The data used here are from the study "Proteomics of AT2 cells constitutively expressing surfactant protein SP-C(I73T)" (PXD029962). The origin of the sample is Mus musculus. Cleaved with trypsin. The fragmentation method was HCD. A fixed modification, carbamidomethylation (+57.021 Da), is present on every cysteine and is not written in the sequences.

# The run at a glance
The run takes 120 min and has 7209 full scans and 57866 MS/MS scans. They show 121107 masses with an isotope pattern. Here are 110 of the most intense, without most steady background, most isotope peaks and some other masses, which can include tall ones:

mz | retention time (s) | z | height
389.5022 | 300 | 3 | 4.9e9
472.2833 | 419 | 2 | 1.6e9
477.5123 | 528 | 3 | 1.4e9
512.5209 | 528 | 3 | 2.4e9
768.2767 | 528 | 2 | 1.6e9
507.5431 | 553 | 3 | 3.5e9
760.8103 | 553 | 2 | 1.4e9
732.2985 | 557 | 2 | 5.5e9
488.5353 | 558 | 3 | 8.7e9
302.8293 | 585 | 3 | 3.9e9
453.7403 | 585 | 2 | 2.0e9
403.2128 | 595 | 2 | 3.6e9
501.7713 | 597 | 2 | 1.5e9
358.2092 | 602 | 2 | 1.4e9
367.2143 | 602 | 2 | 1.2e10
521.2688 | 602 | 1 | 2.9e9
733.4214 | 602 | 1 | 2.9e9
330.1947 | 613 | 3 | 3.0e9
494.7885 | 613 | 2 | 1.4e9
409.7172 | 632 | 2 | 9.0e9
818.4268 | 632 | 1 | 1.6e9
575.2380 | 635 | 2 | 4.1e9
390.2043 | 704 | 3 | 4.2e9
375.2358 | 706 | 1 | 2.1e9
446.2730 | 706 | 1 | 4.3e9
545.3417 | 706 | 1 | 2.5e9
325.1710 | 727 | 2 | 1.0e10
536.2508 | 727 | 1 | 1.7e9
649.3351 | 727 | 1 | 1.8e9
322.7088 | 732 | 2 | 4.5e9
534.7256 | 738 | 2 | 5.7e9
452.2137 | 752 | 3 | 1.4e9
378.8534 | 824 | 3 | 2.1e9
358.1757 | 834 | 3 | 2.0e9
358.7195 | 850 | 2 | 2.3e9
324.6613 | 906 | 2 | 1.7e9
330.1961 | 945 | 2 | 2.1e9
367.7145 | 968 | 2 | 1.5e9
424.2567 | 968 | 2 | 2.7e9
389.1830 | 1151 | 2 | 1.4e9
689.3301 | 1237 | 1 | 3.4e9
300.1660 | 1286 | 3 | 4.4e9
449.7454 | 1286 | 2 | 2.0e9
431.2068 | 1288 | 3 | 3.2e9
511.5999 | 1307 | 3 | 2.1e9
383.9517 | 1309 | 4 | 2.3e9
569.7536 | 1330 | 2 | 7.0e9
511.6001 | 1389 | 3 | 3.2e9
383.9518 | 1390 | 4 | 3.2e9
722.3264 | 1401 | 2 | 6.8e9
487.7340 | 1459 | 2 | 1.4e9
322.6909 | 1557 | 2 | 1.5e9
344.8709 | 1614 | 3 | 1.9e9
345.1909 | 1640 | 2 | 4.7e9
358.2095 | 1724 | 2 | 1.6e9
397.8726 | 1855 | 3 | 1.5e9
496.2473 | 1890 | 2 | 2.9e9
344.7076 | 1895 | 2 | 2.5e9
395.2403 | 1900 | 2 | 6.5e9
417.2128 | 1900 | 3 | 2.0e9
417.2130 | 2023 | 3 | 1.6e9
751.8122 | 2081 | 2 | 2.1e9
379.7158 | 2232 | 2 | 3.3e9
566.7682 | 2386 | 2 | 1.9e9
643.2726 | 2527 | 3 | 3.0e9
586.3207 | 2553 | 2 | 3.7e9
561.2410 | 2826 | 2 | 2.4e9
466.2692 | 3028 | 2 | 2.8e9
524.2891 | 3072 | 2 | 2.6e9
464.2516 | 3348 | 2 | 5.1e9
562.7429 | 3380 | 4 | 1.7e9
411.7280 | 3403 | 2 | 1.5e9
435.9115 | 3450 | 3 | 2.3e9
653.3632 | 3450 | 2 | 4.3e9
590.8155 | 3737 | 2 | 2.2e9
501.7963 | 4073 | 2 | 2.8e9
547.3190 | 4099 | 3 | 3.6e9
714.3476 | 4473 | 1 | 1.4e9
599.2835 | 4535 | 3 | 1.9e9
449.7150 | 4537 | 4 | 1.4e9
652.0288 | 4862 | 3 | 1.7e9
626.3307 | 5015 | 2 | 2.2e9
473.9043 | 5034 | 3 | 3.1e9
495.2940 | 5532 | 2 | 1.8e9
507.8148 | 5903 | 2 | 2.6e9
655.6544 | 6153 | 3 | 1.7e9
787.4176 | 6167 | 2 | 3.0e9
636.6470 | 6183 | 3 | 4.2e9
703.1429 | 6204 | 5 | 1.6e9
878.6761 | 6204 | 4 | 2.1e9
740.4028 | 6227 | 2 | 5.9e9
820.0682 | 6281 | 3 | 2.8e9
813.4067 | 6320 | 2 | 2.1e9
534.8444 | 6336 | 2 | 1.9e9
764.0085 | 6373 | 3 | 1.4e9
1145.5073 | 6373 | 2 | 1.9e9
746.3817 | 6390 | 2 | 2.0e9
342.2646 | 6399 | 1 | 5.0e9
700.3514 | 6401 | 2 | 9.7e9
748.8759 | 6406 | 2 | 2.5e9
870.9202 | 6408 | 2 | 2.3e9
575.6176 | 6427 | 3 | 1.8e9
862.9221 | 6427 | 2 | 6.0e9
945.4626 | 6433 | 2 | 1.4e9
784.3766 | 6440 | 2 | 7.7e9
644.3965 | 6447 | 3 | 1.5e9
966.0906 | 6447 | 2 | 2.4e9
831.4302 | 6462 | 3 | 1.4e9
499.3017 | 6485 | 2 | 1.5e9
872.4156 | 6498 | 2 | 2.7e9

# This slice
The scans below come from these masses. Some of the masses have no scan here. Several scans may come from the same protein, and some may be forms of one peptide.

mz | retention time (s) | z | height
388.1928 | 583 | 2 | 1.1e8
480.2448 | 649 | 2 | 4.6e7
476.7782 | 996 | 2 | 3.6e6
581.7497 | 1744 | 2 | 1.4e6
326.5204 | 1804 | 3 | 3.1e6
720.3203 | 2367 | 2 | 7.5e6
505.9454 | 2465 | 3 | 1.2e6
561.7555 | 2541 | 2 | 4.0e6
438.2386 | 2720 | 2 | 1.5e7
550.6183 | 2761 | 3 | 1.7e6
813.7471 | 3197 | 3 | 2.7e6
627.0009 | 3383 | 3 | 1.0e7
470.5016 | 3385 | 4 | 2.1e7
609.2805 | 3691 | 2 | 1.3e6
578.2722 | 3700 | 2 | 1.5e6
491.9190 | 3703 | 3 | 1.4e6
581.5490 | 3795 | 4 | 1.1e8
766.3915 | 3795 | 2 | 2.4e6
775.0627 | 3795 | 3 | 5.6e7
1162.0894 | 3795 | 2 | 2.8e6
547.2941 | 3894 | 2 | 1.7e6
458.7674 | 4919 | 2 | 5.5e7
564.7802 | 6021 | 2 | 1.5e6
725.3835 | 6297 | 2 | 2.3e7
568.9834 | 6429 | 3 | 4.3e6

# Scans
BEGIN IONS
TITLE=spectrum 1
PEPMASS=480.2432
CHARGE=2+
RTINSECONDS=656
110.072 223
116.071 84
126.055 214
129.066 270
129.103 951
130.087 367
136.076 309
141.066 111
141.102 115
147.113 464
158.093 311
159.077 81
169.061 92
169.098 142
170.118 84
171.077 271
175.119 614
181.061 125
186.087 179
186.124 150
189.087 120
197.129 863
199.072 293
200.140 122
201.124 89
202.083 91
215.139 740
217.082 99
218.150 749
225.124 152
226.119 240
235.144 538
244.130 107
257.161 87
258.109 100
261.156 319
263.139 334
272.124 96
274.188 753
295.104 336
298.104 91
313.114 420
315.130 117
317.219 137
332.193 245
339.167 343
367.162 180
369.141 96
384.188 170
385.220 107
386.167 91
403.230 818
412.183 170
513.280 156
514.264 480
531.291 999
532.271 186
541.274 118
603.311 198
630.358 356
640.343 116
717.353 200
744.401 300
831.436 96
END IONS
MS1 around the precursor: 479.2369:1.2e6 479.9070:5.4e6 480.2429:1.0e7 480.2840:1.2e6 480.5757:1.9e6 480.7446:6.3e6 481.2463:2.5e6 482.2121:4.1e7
Identified fragments:
147.113,y1 +K
261.156,y2 +N
332.193,y3 +A
403.230,y4 +A
532.271,y5 +E
603.311,y6 +A
717.353,y7 +N
129.103,y1-H2O
130.087,y1-NH3
244.130,y2-NH3
385.220,y4-H2O
514.264,y5-H2O
225.124,b2-H2O
339.167,b3-H2O
215.139,a2
272.124,int. AEA
315.130,int. NAE
386.167,int. NAEA
What it could be:
1) EINAEAANK (0.99)
Protein: BPI fold-containing family B member 1 (Bpifb1, Q61114)

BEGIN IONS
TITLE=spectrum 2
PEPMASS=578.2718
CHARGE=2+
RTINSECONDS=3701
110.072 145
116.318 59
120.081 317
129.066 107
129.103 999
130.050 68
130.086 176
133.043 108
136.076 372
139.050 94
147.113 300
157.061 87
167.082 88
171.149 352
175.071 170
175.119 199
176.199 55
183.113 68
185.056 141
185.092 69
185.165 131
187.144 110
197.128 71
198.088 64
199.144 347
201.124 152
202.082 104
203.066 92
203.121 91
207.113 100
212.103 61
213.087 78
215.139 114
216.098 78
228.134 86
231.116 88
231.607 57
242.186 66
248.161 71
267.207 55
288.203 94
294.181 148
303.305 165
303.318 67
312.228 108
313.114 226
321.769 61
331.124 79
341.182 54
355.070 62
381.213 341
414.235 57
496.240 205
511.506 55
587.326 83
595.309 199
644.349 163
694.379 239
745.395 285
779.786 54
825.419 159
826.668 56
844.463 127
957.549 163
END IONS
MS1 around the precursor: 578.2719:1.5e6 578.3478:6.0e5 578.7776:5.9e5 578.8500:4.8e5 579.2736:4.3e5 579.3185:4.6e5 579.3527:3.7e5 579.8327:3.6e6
Identified fragments:
147.113,y1 +K
294.181,y2 +F
381.213,y3 +S
496.240,y4 +D
595.309,y5 +V
694.379,y6 +V
825.419,y7 +M
203.066,b2 +DS
331.124,b3 +Q
129.103,y1-H2O
130.086,y1-NH3
185.056,b2-H2O
313.114,b3-H2O
175.071,a2
120.081,immonium F
What it could be:
1) DSQMVVDSFK (0.99)
Protein: Formin-binding protein 1-like (Fnbp1l, Q8K012)

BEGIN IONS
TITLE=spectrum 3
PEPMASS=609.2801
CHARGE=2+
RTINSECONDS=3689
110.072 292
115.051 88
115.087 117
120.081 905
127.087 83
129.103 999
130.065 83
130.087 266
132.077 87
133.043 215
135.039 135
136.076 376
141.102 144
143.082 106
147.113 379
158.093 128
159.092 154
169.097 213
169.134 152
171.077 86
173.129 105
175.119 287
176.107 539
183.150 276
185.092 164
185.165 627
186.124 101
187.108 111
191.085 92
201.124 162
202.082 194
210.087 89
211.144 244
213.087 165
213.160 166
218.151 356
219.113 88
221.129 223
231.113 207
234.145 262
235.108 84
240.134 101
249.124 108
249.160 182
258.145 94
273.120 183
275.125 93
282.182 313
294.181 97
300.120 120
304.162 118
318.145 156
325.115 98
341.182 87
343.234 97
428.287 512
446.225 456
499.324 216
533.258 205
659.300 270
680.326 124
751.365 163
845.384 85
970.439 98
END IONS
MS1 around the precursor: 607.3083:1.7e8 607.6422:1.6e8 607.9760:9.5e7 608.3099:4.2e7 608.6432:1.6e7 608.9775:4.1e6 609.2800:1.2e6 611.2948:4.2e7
Identified fragments:
147.113,y1 +K
234.145,y2 +S
446.225,y4 +PD
533.258,y5 +S
680.326,y6 +F
751.365,y7 +A
249.124,b2 +FT
129.103,y1-H2O
130.087,y1-NH3
231.113,b2-H2O
318.145,b3-H2O
221.129,a2
300.120,int. SPD
120.081,immonium F
What it could be:
1) FTSMAFSPDSK (0.99)
Protein: Cilia- and flagella-associated protein 57 (Cfap57, Q9D180)

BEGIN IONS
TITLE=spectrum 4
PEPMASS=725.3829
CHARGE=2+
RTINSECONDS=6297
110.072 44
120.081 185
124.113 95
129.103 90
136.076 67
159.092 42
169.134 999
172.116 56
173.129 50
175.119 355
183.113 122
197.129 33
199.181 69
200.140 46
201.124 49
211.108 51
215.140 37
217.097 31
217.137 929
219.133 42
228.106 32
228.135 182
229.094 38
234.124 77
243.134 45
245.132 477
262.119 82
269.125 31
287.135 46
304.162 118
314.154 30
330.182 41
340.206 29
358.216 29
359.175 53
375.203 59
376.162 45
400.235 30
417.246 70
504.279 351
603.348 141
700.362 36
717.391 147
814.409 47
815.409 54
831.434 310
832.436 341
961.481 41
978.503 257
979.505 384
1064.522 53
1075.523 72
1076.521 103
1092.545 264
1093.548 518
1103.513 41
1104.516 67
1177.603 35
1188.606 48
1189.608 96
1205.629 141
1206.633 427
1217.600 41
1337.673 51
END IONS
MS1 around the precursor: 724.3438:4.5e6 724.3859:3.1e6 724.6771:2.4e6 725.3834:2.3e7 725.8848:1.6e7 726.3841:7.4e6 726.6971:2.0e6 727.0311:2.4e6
Identified fragments:
175.119,y1 +R
304.162,y2 +E
417.246,y3 +I
504.279,y4 +S
603.348,y5 +V
717.391,y6 +N
831.434,y7 +N
978.503,y8 +F
1092.545,y9 +N
1205.629,y10 +L
245.132,b2 +LM
358.216,b3 +L
287.135,y2-NH3
700.362,y6-NH3
814.409,y7-NH3
961.481,y8-NH3
1075.523,y9-NH3
1188.606,y10-NH3
340.206,b3-H2O
217.137,a2
173.129,int. SI-CO
183.113,int. SI-H2O
200.140,int. LN-CO
201.124,int. SI
215.140,int. IE-CO
228.135,int. LN
229.094,int. NN
234.124,int. NF-CO
243.134,int. IE
262.119,int. NF
359.175,int. MLN
375.203,int. LNF
376.162,int. NFN
120.081,immonium F
What it could be:
1) LMLNFNNVSIER (0.99)
Protein: BPI fold-containing family B member 1 (Bpifb1, Q61114)

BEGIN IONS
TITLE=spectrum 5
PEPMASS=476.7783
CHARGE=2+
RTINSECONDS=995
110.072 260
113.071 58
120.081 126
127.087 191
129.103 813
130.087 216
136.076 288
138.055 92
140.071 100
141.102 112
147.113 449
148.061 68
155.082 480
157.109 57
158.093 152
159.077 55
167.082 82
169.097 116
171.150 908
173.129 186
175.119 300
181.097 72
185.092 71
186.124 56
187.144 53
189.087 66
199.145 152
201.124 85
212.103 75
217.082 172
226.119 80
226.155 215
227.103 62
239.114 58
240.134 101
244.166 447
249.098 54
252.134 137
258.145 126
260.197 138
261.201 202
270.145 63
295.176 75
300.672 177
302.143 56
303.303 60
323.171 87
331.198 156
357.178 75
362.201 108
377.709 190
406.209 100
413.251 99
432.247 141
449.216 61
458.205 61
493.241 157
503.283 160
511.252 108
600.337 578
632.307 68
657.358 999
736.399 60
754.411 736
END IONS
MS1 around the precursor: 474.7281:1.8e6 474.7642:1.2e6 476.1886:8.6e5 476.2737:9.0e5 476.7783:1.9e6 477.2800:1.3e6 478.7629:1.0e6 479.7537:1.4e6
Identified fragments:
147.113,y1 +K
244.166,y2 +P
331.198,y3 +S
432.247,y4 +T
503.283,y5 +A
600.337,y6 +P
300.672,y6 2+
657.358,y7 +G
754.411,y8 +P
377.709,y8 2+
199.145,b2 +VV
129.103,y1-H2O
130.087,y1-NH3
226.155,y2-H2O
736.399,y8-H2O
171.150,a2
127.087,int. PG-CO
141.102,int. PA-CO
155.082,int. PG
167.082,int. SP-H2O
169.097,int. PA
185.092,int. SP
189.087,int. TS
226.119,int. GPA
252.134,int. PGP
270.145,int. PAT
323.171,int. PGPA
357.178,int. PATS
511.252,int. PGPATS
What it could be:
1) VVPGPATSPK (0.99)
Protein: Uncharacterized protein C6orf132 homolog (Q91Z58)

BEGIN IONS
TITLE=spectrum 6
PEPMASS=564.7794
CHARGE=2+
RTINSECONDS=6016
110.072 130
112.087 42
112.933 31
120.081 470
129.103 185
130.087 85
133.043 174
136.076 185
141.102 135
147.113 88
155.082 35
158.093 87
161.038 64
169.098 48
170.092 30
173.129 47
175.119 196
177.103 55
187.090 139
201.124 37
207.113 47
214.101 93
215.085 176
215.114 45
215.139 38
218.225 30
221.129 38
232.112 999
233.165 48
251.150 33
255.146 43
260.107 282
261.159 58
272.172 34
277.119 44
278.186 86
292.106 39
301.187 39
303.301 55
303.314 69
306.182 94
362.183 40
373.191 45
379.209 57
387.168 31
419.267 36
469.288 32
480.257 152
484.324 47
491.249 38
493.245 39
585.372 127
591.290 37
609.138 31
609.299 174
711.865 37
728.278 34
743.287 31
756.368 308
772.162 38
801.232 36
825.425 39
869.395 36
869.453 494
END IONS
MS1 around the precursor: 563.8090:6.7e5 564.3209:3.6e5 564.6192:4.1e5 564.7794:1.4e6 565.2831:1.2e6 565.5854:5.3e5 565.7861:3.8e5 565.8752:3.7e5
Identified fragments:
175.119,y1 +R
379.209,y3 +FG
480.257,y4 +T
609.299,y5 +E
756.368,y6 +F
869.453,y7 +L
260.107,b2 +CV
373.191,b3 +L
158.093,y1-NH3
215.114,y2-NH3
362.183,y3-NH3
591.290,y5-H2O
133.043,a1
232.112,a2
233.165,int. LF-CO
261.159,int. LF
277.119,int. FE
491.249,int. LFET
112.087,immonium R-NH3
120.081,immonium F
What it could be:
1) CVLFETFGR (0.99)
Protein: tRNA-dihydrouridine(47) synthase [NAD(P)(+)]-like (Dus3l, Q91XI1)

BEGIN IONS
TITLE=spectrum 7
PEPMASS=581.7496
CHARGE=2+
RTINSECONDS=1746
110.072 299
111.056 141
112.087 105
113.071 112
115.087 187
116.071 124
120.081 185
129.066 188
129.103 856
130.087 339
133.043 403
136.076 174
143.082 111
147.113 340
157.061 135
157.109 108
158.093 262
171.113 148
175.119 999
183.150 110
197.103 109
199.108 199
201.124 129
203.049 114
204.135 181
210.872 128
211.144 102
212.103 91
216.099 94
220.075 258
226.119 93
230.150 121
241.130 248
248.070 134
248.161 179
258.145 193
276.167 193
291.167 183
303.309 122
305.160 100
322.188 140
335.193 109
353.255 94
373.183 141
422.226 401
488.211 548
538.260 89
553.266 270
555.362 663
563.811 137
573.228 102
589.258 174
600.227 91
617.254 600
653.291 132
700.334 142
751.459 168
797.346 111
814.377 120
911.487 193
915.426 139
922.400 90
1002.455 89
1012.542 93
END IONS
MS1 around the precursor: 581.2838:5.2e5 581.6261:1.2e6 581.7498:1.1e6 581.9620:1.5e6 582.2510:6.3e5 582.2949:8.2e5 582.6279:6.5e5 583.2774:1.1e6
Identified fragments:
147.113,y1 +K
248.161,y2 +T
335.193,y3 +S
422.226,y4 +S
553.266,y5 +M
700.334,y6 +F
814.377,y7 +N
915.426,y8 +T
1002.455,y9 +S
248.070,b2 +CS
129.103,y1-H2O
130.087,y1-NH3
230.150,y2-H2O
797.346,y7-NH3
133.043,a1
220.075,a2
120.081,immonium F
What it could be:
1) CSTNFMSSTK (0.99)
Protein: E3 ubiquitin-protein ligase UBR1 (Ubr1, O70481)

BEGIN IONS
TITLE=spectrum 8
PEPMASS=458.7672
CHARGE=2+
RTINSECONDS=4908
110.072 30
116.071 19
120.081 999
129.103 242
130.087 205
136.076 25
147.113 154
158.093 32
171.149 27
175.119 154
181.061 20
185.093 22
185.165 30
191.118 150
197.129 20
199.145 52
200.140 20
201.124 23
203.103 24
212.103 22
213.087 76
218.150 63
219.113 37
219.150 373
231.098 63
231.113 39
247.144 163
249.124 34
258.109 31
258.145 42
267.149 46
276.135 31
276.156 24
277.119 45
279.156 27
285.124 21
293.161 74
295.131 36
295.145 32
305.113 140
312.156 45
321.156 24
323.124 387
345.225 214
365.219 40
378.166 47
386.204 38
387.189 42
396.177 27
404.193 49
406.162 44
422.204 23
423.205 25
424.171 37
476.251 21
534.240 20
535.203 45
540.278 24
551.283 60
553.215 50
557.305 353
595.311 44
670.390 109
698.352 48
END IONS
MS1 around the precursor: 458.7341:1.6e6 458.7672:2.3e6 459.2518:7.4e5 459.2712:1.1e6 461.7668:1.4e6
Identified fragments:
175.119,y1 +R
345.225,y3 +VA
557.305,y5 +PD
279.156,y5 2+
670.390,y6 +I
247.144,b2 +FV
158.093,y1-NH3
540.278,y5-NH3
219.150,a2
185.093,int. PD-CO
213.087,int. PD
312.156,int. PDV
120.081,immonium F
What it could be:
1) FVIPDVAR (0.90)
Protein: BPI fold-containing family B member 1 (Bpifb1, Q61114)

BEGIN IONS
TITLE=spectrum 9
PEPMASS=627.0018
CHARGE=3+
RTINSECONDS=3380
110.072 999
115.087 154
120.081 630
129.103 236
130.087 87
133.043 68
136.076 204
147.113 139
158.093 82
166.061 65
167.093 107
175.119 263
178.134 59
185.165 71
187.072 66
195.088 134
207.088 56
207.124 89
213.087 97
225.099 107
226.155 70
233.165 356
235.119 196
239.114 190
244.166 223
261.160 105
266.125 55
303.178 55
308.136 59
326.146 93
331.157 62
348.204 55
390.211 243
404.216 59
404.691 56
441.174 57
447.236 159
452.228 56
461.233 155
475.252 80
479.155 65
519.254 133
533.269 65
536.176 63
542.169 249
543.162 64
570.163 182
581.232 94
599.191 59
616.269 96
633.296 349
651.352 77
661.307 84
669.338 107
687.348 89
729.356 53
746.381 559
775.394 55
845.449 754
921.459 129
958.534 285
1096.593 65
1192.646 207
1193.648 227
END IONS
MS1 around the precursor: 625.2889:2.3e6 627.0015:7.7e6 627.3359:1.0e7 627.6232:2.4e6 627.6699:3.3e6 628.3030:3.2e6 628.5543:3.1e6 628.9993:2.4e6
Identified fragments:
175.119,y1 +R
390.211,y4 +GSA
519.254,y5 +E
633.296,y6 +N
746.381,y7 +L
845.449,y8 +V
958.534,y9 +I
1192.646,y11 +PH
261.160,b2 +IF
687.348,b6
921.459,b8 +PH
461.233,b8 2+
158.093,y1-NH3
616.269,y6-NH3
729.356,y7-NH3
669.338,b6-H2O
452.228,b8-H2O 2+
233.165,a2
187.072,int. EG
207.088,int. HS-H2O
207.124,int. PH-CO
225.099,int. HS
235.119,int. PH
239.114,int. TH
308.136,int. THS-H2O
326.146,int. THS
348.204,int. PHI
110.072,immonium H
120.081,immonium F
1193.648,y11 isotope
What it could be:
1) IFTHSTPHIVLNEGSAR (0.99)
Protein: BPI fold-containing family B member 1 (Bpifb1, Q61114)

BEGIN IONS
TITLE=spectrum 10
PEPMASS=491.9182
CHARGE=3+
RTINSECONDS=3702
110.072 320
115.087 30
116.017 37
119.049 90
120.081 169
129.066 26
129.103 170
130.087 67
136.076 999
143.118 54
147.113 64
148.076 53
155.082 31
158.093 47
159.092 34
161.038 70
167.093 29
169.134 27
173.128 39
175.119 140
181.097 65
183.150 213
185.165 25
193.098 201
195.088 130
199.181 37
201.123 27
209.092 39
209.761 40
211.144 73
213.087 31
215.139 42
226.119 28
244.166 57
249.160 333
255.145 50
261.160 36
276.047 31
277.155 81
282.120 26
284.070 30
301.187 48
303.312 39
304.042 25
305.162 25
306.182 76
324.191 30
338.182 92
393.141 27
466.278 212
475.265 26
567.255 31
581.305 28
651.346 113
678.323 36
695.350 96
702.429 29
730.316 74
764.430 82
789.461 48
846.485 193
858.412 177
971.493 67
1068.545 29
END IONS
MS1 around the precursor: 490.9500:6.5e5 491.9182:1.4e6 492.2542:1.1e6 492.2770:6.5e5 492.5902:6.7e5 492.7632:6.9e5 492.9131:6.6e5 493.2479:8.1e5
Identified fragments:
147.113,y1 +K
466.278,y3 +YR
581.305,y4 +D
695.350,y5 +N
858.412,y6 +Y
971.493,y7 +L
1068.545,y8 +P
277.155,b2 +YL
129.103,y1-H2O
130.087,y1-NH3
678.323,y5-NH3
249.160,a2
393.141,int. YND
136.076,immonium Y
What it could be:
1) YLEPLYNDYRK (0.99)
Protein: Pre-mRNA-splicing factor 38A (Prpf38a, Q4FK66)

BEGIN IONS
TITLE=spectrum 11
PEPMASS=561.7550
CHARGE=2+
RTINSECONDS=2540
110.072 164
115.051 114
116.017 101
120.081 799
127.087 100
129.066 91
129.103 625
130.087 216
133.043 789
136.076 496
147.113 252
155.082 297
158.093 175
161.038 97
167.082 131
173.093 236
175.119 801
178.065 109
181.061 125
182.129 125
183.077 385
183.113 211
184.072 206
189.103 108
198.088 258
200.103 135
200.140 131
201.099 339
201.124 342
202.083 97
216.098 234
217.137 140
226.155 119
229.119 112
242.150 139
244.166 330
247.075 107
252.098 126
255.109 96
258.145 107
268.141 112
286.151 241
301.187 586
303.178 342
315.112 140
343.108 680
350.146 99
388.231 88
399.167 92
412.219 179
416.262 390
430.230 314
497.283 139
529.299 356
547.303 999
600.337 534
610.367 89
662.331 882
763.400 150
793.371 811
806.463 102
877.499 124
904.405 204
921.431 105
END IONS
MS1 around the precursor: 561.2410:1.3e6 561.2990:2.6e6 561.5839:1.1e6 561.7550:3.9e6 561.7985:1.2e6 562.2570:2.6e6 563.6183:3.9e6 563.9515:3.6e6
Identified fragments:
175.119,y1 +R
303.178,y2 +Q
416.262,y3 +L
547.303,y4 +M
662.331,y5 +D
793.371,y6 +M
921.431,y7 +Q
115.051,b2 +GG
202.083,b3 +S
158.093,y1-NH3
286.151,y2-NH3
904.405,y7-NH3
184.072,b3-H2O
What it could be:
1) GGSQMDMLQR (0.99)
Protein: Utrophin (Utrn, E9Q6R7)

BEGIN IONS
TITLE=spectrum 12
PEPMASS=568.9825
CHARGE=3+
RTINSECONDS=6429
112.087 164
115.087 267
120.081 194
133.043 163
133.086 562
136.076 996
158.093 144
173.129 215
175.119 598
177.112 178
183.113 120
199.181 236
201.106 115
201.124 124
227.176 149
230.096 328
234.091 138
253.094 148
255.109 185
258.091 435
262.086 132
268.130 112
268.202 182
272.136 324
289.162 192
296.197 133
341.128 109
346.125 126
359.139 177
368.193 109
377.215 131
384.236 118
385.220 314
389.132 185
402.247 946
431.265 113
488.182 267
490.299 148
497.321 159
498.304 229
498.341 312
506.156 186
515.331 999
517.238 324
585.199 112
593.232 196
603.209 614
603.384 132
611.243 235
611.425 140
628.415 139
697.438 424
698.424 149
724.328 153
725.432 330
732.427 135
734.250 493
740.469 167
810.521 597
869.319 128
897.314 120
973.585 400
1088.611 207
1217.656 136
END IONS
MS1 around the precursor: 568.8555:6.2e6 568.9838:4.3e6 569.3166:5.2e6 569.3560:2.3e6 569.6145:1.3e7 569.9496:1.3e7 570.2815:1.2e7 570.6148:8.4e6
Identified fragments:
175.119,y1 +R
498.341,y4 +PLL
611.425,y5 +L
740.469,y6 +E
253.094,b2 +DH
611.243,b6
724.328,b7 +I
158.093,y1-NH3
593.232,b6-H2O
112.087,immonium R-NH3
What it could be:
1) DHDATAILQELPLLR (0.90)
Protein: BPI fold-containing family B member 1 (Bpifb1, Q61114)

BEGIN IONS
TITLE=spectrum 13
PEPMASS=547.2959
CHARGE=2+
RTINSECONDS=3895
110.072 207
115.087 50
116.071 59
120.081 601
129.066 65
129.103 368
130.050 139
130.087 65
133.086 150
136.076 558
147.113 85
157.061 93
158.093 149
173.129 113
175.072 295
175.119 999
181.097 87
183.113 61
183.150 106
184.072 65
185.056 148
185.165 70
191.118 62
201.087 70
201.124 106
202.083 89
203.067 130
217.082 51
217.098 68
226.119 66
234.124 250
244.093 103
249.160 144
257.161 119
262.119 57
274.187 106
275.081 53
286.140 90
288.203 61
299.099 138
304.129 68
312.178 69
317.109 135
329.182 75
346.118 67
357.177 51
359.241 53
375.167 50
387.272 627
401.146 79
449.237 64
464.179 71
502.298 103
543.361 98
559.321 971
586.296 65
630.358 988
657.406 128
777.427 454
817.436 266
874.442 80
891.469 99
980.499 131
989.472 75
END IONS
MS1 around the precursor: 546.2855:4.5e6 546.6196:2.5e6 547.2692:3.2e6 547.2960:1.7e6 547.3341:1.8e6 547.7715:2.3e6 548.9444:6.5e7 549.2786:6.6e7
Identified fragments:
175.119,y1 +R
288.203,y2 +L
359.241,y3 +A
543.361,y5 +AL
657.406,y6 +N
817.436,y7 +C
980.499,y8 +Y
158.093,y1-NH3
249.160,a2
346.118,int. CNA
136.076,immonium Y
What it could be:
1) IYCNALALR (0.99)
Protein: DIS3-like exonuclease 2 (Dis3l2, Q8CI75)

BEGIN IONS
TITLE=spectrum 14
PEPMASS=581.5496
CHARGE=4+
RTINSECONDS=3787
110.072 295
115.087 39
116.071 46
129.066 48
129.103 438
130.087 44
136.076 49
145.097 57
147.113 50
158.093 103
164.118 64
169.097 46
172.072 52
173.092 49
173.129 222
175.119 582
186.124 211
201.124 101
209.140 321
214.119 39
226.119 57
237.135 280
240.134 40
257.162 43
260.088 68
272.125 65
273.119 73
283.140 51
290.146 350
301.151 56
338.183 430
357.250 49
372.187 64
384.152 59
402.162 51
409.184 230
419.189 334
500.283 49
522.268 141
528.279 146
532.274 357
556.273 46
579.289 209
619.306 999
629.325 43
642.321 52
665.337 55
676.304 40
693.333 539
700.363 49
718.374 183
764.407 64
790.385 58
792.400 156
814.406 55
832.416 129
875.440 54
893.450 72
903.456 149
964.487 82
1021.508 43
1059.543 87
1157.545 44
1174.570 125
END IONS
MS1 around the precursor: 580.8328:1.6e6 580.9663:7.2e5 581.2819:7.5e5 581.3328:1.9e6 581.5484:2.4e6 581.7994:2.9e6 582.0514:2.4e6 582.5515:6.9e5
Identified fragments:
175.119,y1 +R
290.146,y2 +D
419.189,y3 +E
532.274,y4 +I
619.306,y5 +S
718.374,y6 +V
832.416,y7 +N
903.456,y8 +A
1059.543,y10 +GV
1174.570,y11 +D
237.135,b2 +HV
409.184,b4 +GD
522.268,b5 +L
579.289,b6 +G
693.333,b7 +N
792.400,b8 +V
893.450,b9 +T
964.487,b10 +A
1021.508,b11 +G
158.093,y1-NH3
273.119,y2-NH3
402.162,y3-NH3
301.151,y5-H2O 2+
700.363,y6-H2O
814.406,y7-H2O
1157.545,y11-NH3
676.304,b7-NH3
875.440,b9-H2O
209.140,a2
665.337,a7
764.407,a8
129.066,int. AG
145.097,int. TA-CO
172.072,int. GN
173.092,int. TA
173.129,int. VT-CO
186.124,int. GK
201.124,int. VT
214.119,int. NV
257.162,int. AGK
272.125,int. VGD
372.187,int. GNVT
110.072,immonium H
What it could be:
1) HVGDLGNVTAGKDGVANVSIEDR (0.99)
Protein: Superoxide dismutase [Cu-Zn] (Sod1, P08228)

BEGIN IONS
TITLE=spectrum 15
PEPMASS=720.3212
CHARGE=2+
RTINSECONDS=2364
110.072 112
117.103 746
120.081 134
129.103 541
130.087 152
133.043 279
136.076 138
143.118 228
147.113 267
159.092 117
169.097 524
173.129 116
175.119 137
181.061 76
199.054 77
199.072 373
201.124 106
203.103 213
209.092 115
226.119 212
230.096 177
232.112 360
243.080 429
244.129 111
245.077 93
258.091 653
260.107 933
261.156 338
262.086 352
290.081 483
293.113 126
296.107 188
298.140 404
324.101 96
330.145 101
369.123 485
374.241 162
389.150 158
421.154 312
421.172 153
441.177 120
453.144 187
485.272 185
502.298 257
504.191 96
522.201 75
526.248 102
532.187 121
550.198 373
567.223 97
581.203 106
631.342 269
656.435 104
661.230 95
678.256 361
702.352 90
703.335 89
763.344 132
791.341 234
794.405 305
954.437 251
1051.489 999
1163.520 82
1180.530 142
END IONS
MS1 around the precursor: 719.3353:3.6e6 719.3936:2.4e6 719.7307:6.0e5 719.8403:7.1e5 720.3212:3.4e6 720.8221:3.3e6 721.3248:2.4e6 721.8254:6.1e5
Identified fragments:
147.113,y1 +K
261.156,y2 +N
374.241,y3 +L
502.298,y4 +Q
631.342,y5 +E
794.405,y6 +Y
954.437,y7 +C
1051.489,y8 +P
526.248,y8 2+
1180.530,y9 +E
260.107,b2 +VC
389.150,b3 +E
129.103,y1-H2O
130.087,y1-NH3
244.129,y2-NH3
485.272,y4-NH3
232.112,a2
421.154,int. PCY
421.172,int. YEQ
453.144,int. CYE
550.198,int. EPCY
581.203,int. CYEQ
678.256,int. PCYEQ
791.341,int. PCYEQL
133.043,immonium C(cam)
136.076,immonium Y
What it could be:
1) VCEPCYEQLNK (0.99)
Protein: Hepatocyte growth factor-regulated tyrosine kinase substrate (Hgs, Q99LI8)

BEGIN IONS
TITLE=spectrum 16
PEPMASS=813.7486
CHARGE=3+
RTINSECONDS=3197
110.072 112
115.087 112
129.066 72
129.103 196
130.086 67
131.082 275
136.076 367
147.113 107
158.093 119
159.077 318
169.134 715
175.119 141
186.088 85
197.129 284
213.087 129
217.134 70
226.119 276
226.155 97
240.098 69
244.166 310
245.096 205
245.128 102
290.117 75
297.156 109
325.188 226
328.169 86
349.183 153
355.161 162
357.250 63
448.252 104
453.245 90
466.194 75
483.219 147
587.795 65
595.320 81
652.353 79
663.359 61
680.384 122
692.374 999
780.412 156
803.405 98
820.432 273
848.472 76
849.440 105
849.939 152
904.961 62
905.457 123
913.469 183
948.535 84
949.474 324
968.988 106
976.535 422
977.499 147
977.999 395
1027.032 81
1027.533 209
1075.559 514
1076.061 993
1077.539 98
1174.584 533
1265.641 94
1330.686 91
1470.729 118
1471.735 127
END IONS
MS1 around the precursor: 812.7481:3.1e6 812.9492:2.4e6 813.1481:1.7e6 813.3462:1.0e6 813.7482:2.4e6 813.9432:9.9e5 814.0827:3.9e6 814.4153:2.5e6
Identified fragments:
175.119,y1 +R
349.183,y3 +SS
448.252,y4 +V
595.320,y5 +F
692.374,y6 +P
820.432,y7 +Q
949.474,y8 +E
1077.539,y9 +Q
1174.584,y10 +P
587.795,y10 2+
1470.729,y13 +PAQ
849.440,y15 2+ +AR
913.469,y16 2+ +Q
977.499,y17 2+ +Q
1027.032,y18 2+ +V
1075.559,y19 2+ +P
159.077,b2 +SA
290.117,b3 +M
1265.641,b12
158.093,y1-NH3
803.405,y7-NH3
904.961,y16-NH3 2+
968.988,y17-NH3 2+
131.082,a2
169.134,int. PV-CO
197.129,int. PV
217.134,int. PF-CO
226.119,int. QP
245.128,int. PF
297.156,int. PAQ
325.188,int. PVQ
328.169,int. MPV
355.161,int. PQE
453.245,int. PVQQ
483.219,int. QPQE
680.384,int. PVQQAR
849.939,y15 2+ isotope
905.457,y16-NH3 2+ isotope
1076.061,y19 2+ isotope
1471.735,y13 isotope
What it could be:
1) SAMPVQQARPAQPQEQPFVSSR (0.99)
Protein: Protein transport protein Sec23B (Sec23b, Q9D662)

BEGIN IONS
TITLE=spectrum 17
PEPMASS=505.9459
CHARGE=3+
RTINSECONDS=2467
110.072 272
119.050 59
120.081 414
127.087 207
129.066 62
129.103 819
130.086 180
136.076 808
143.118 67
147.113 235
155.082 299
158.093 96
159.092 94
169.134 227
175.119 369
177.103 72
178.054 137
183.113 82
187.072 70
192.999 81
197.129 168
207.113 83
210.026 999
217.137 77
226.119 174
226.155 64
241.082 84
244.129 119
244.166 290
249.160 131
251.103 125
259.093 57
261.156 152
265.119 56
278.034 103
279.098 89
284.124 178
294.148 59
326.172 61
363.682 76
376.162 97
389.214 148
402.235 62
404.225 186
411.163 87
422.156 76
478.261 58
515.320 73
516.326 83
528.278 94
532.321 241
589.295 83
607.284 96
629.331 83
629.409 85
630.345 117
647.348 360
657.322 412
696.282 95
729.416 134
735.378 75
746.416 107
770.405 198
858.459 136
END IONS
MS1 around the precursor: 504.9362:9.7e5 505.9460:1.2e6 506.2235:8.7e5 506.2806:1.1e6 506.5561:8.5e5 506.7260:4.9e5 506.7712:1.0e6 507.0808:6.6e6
Identified fragments:
175.119,y1 +R
404.225,y3 +QT
532.321,y4 +K
647.348,y5 +D
746.416,y6 +V
528.278,b4
657.322,b5 +E
770.405,b6 +L
158.093,y1-NH3
629.331,a5
What it could be:
1) ERLEELVDKQTR (0.98)
Protein: Cilia- and flagella-associated protein 57 (Cfap57, Q9D180)
Probably mixed in: GPEVDISAPK [z=2] - y1 147.113, b2 155.082, y2 244.166, b3 284.124, y4 402.235, y5 515.320, y6 630.345, y7 729.416, y8 858.459

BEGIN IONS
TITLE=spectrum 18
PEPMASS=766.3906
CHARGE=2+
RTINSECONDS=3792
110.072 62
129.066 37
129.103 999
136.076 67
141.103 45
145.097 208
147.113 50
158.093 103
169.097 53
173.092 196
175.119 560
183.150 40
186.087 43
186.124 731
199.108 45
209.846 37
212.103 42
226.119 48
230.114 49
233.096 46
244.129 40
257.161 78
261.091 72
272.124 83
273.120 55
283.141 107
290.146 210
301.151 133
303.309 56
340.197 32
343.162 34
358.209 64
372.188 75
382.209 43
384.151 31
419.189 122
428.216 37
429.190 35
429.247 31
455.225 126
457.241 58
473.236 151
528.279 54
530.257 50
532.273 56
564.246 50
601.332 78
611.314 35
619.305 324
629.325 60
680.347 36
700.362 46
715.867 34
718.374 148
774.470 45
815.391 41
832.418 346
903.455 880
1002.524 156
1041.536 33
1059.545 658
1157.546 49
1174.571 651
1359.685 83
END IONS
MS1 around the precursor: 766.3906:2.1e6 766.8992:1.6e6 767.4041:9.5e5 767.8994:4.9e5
Compared with scan 14, this peptide measures about 791.40 Da lighter. The two peak together, so the shorter may have broken off the longer in the ion source. Recurring here: that scan's y3, y4, y5, y6, y7, y8, y10 and y11.
Identified fragments:
175.119,y1 +R
290.146,y2 +D
419.189,y3 +E
532.273,y4 +I
619.305,y5 +S
718.374,y6 +V
832.418,y7 +N
903.455,y8 +A
1002.524,y9 +V
1059.545,y10 +G
1174.571,y11 +D
1359.685,y13 +GK
680.347,y13 2+
715.867,y14 2+ +A
173.092,b2 +TA
230.114,b3 +G
358.209,b4 +K
473.236,b5 +D
530.257,b6 +G
629.325,b7 +V
700.362,b8 +A
457.241,b10 2+ +NV
158.093,y1-NH3
273.120,y2-NH3
815.391,y7-NH3
1041.536,y10-H2O
1157.546,y11-NH3
212.103,b3-H2O
340.197,b4-H2O
455.225,b5-H2O
611.314,b7-H2O
145.097,a2
601.332,a7
129.066,int. AG
186.087,int. AN
186.124,int. GK
244.129,int. KD
257.161,int. AGK
272.124,int. DGV
301.151,int. GKD
343.162,int. DGVA
372.188,int. AGKD
What it could be:
1) TAGKDGVANVSIEDR (0.99)
Protein: Superoxide dismutase [Cu-Zn] (Sod1, P08228)

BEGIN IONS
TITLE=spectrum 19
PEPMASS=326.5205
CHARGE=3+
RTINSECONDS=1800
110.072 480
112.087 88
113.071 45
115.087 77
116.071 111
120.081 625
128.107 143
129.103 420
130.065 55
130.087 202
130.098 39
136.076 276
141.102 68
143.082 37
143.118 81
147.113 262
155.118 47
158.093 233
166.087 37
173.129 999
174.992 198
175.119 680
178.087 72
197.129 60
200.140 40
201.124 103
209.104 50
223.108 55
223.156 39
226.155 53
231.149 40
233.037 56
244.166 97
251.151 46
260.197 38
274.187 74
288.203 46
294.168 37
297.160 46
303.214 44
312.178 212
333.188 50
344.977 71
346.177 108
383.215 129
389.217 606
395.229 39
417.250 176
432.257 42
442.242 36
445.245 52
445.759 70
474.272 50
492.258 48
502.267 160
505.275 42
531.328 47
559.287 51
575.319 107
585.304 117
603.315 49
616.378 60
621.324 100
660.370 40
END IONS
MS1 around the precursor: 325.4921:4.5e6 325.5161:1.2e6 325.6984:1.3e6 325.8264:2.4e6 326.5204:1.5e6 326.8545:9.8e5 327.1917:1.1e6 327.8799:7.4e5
Identified fragments:
175.119,y1 +R
274.187,y2 +V
531.328,y4 +KE
660.370,y5 +E
575.319,b5
158.093,y1-NH3
112.087,immonium R-NH3
120.081,immonium F
What it could be:
1) FGIEKEVR (0.95)
Protein: Hepatocyte growth factor-regulated tyrosine kinase substrate (Hgs, Q99LI8)

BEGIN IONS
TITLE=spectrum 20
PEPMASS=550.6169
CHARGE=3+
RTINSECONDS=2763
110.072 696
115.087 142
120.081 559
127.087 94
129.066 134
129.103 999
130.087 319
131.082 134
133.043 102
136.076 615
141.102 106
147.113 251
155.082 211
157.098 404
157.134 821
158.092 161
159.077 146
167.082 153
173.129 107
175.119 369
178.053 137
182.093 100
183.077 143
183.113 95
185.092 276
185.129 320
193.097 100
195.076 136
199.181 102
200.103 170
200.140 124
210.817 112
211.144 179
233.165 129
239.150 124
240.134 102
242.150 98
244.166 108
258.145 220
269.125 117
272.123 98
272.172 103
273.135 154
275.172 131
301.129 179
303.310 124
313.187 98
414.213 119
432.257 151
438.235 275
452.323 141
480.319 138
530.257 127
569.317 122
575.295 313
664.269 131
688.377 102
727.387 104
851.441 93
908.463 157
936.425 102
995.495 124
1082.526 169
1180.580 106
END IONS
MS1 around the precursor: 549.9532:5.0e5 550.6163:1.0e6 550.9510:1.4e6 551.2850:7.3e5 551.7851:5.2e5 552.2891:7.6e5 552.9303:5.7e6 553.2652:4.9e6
Identified fragments:
147.113,y1 +K
275.172,y2 +Q
438.235,y3 +Y
575.295,y4 +H
688.377,y5 +L
851.441,y6 +Y
908.463,y7 +G
995.495,y8 +S
1082.526,y9 +S
185.129,b2 +AL
313.187,b3 +Q
129.103,y1-H2O
130.087,y1-NH3
258.145,y2-NH3
157.134,a2
272.123,int. SPS
414.213,int. YLH
110.072,immonium H
136.076,immonium Y
What it could be:
1) ALQASPSSGYLHYQK (0.99)
Protein: Antiviral innate immune response effector IFIT1 (Ifit1, Q64282)

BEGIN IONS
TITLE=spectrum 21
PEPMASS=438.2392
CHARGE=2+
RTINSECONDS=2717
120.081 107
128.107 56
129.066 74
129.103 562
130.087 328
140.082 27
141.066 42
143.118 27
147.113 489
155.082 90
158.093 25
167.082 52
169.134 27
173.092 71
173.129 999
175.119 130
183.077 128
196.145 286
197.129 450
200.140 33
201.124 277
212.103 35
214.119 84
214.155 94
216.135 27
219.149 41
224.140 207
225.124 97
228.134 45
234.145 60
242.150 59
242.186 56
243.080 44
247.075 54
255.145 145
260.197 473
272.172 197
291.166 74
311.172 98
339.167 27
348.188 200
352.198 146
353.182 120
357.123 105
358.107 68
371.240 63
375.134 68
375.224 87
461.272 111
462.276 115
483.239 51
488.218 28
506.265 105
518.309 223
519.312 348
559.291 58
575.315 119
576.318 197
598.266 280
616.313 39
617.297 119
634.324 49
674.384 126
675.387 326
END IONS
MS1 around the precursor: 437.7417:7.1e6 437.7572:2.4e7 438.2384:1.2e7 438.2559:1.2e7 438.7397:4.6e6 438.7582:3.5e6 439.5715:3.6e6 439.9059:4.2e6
Identified fragments:
147.113,y1 +K
260.197,y2 +I
375.224,y3 +D
506.265,y4 +M
634.324,y5 +Q
242.150,b2 +QL
129.103,y1-H2O
130.087,y1-NH3
242.186,y2-H2O
616.313,y5-H2O
617.297,y5-NH3
224.140,b2-H2O
225.124,b2-NH3
352.198,b3-H2O
353.182,b3-NH3
483.239,b4-H2O
598.266,b5-H2O
214.155,a2
375.134,int. QMD
488.218,int. LQMD
What it could be:
1) QLQMDIK (0.99)
Protein: BPI fold-containing family B member 1 (Bpifb1, Q61114)

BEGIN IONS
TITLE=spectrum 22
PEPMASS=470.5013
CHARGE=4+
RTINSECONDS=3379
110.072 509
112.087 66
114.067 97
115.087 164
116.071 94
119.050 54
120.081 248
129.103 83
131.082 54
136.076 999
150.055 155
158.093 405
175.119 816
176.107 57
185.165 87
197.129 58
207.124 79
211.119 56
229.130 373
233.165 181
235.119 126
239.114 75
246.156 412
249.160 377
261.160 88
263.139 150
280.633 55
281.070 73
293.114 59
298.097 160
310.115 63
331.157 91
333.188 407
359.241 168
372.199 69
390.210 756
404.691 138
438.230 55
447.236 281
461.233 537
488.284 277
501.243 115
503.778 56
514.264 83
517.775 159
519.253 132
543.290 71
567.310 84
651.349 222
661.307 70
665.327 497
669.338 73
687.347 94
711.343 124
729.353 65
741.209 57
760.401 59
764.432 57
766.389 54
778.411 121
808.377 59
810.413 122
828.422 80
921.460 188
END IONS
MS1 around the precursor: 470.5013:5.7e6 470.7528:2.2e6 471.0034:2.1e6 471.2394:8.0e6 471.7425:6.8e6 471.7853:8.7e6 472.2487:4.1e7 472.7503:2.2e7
Same neutral mass as scan 9, at another charge and at about the same time. Recurring here: scan 9's b2, b6, b8, b8 2+, y1, y4 and y5.
Identified fragments:
175.119,y1 +R
246.156,y2 +A
333.188,y3 +S
390.210,y4 +G
519.253,y5 +E
261.160,b2 +IF
687.347,b6
921.460,b8 +PH
461.233,b8 2+
517.775,b9 2+ +I
567.310,b10 2+ +V
158.093,y1-NH3
229.130,y2-NH3
372.199,y4-H2O
501.243,y5-H2O
729.353,y7-NH3
828.422,y8-NH3
669.338,b6-H2O
766.389,b7-H2O
233.165,a2
207.124,int. PH-CO
211.119,int. TH-CO
235.119,int. PH
239.114,int. TH
110.072,immonium H
112.087,immonium R-NH3
120.081,immonium F
What it could be:
1) IFTHSTPHIVLNEGSAR (0.99)
Protein: BPI fold-containing family B member 1 (Bpifb1, Q61114)

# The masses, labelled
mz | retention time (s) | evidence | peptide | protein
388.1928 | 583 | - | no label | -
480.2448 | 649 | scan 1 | EINAEAANK | Bpifb1
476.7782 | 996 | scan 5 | VVPGPATSPK | Uncharacterized protein C6orf132 homolog (Q91Z58)
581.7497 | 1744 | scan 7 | CSTNFMSSTK | Ubr1
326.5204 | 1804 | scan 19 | FGIEKEVR | Hgs
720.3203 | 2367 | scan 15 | VCEPCYEQLNK | Hgs
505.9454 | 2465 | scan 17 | ERLEELVDKQTR | Cfap57
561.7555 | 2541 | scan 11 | GGSQMDMLQR | Utrn
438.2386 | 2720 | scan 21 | QLQMDIK | Bpifb1
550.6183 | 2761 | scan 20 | ALQASPSSGYLHYQK | Ifit1
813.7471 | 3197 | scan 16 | SAMPVQQARPAQPQEQPFVSSR | Sec23b
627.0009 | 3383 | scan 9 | IFTHSTPHIVLNEGSAR | Bpifb1
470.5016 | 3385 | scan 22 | IFTHSTPHIVLNEGSAR | Bpifb1
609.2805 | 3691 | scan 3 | FTSMAFSPDSK | Cfap57
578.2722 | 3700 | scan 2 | DSQMVVDSFK | Fnbp1l
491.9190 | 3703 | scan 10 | YLEPLYNDYRK | Prpf38a
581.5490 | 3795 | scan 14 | HVGDLGNVTAGKDGVANVSIEDR | Sod1
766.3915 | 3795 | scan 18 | TAGKDGVANVSIEDR | Sod1
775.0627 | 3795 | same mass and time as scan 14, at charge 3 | HVGDLGNVTAGKDGVANVSIEDR | Sod1
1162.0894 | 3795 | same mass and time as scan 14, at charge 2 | HVGDLGNVTAGKDGVANVSIEDR | Sod1
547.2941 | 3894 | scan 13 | IYCNALALR | Dis3l2
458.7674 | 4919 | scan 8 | FVIPDVAR | Bpifb1
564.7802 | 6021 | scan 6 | CVLFETFGR | Dus3l
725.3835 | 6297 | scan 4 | LMLNFNNVSIER | Bpifb1
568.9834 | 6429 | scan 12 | DHDATAILQELPLLR | Bpifb1

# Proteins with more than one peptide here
- Scans 1, 4, 8, 9, 12, 21 and 22: 6 peptides of BPI fold-containing family B member 1 (Bpifb1, Q61114). These scans cover residues 46-60, 307-330, 339-355 and 394-405 of its 474 residues.
- Scans 3 and 17: 2 peptides of Cilia- and flagella-associated protein 57 (Cfap57, Q9D180). These scans cover residues 110-120 and 763-774 of its 1249 residues.
- Scans 14 and 18: 2 peptides of Superoxide dismutase [Cu-Zn] (Sod1, P08228). These scans cover residues 81-103 of its 154 residues.
- Scans 15 and 19: 2 peptides of Hepatocyte growth factor-regulated tyrosine kinase substrate (Hgs, Q99LI8). These scans cover residues 203-221 of its 775 residues.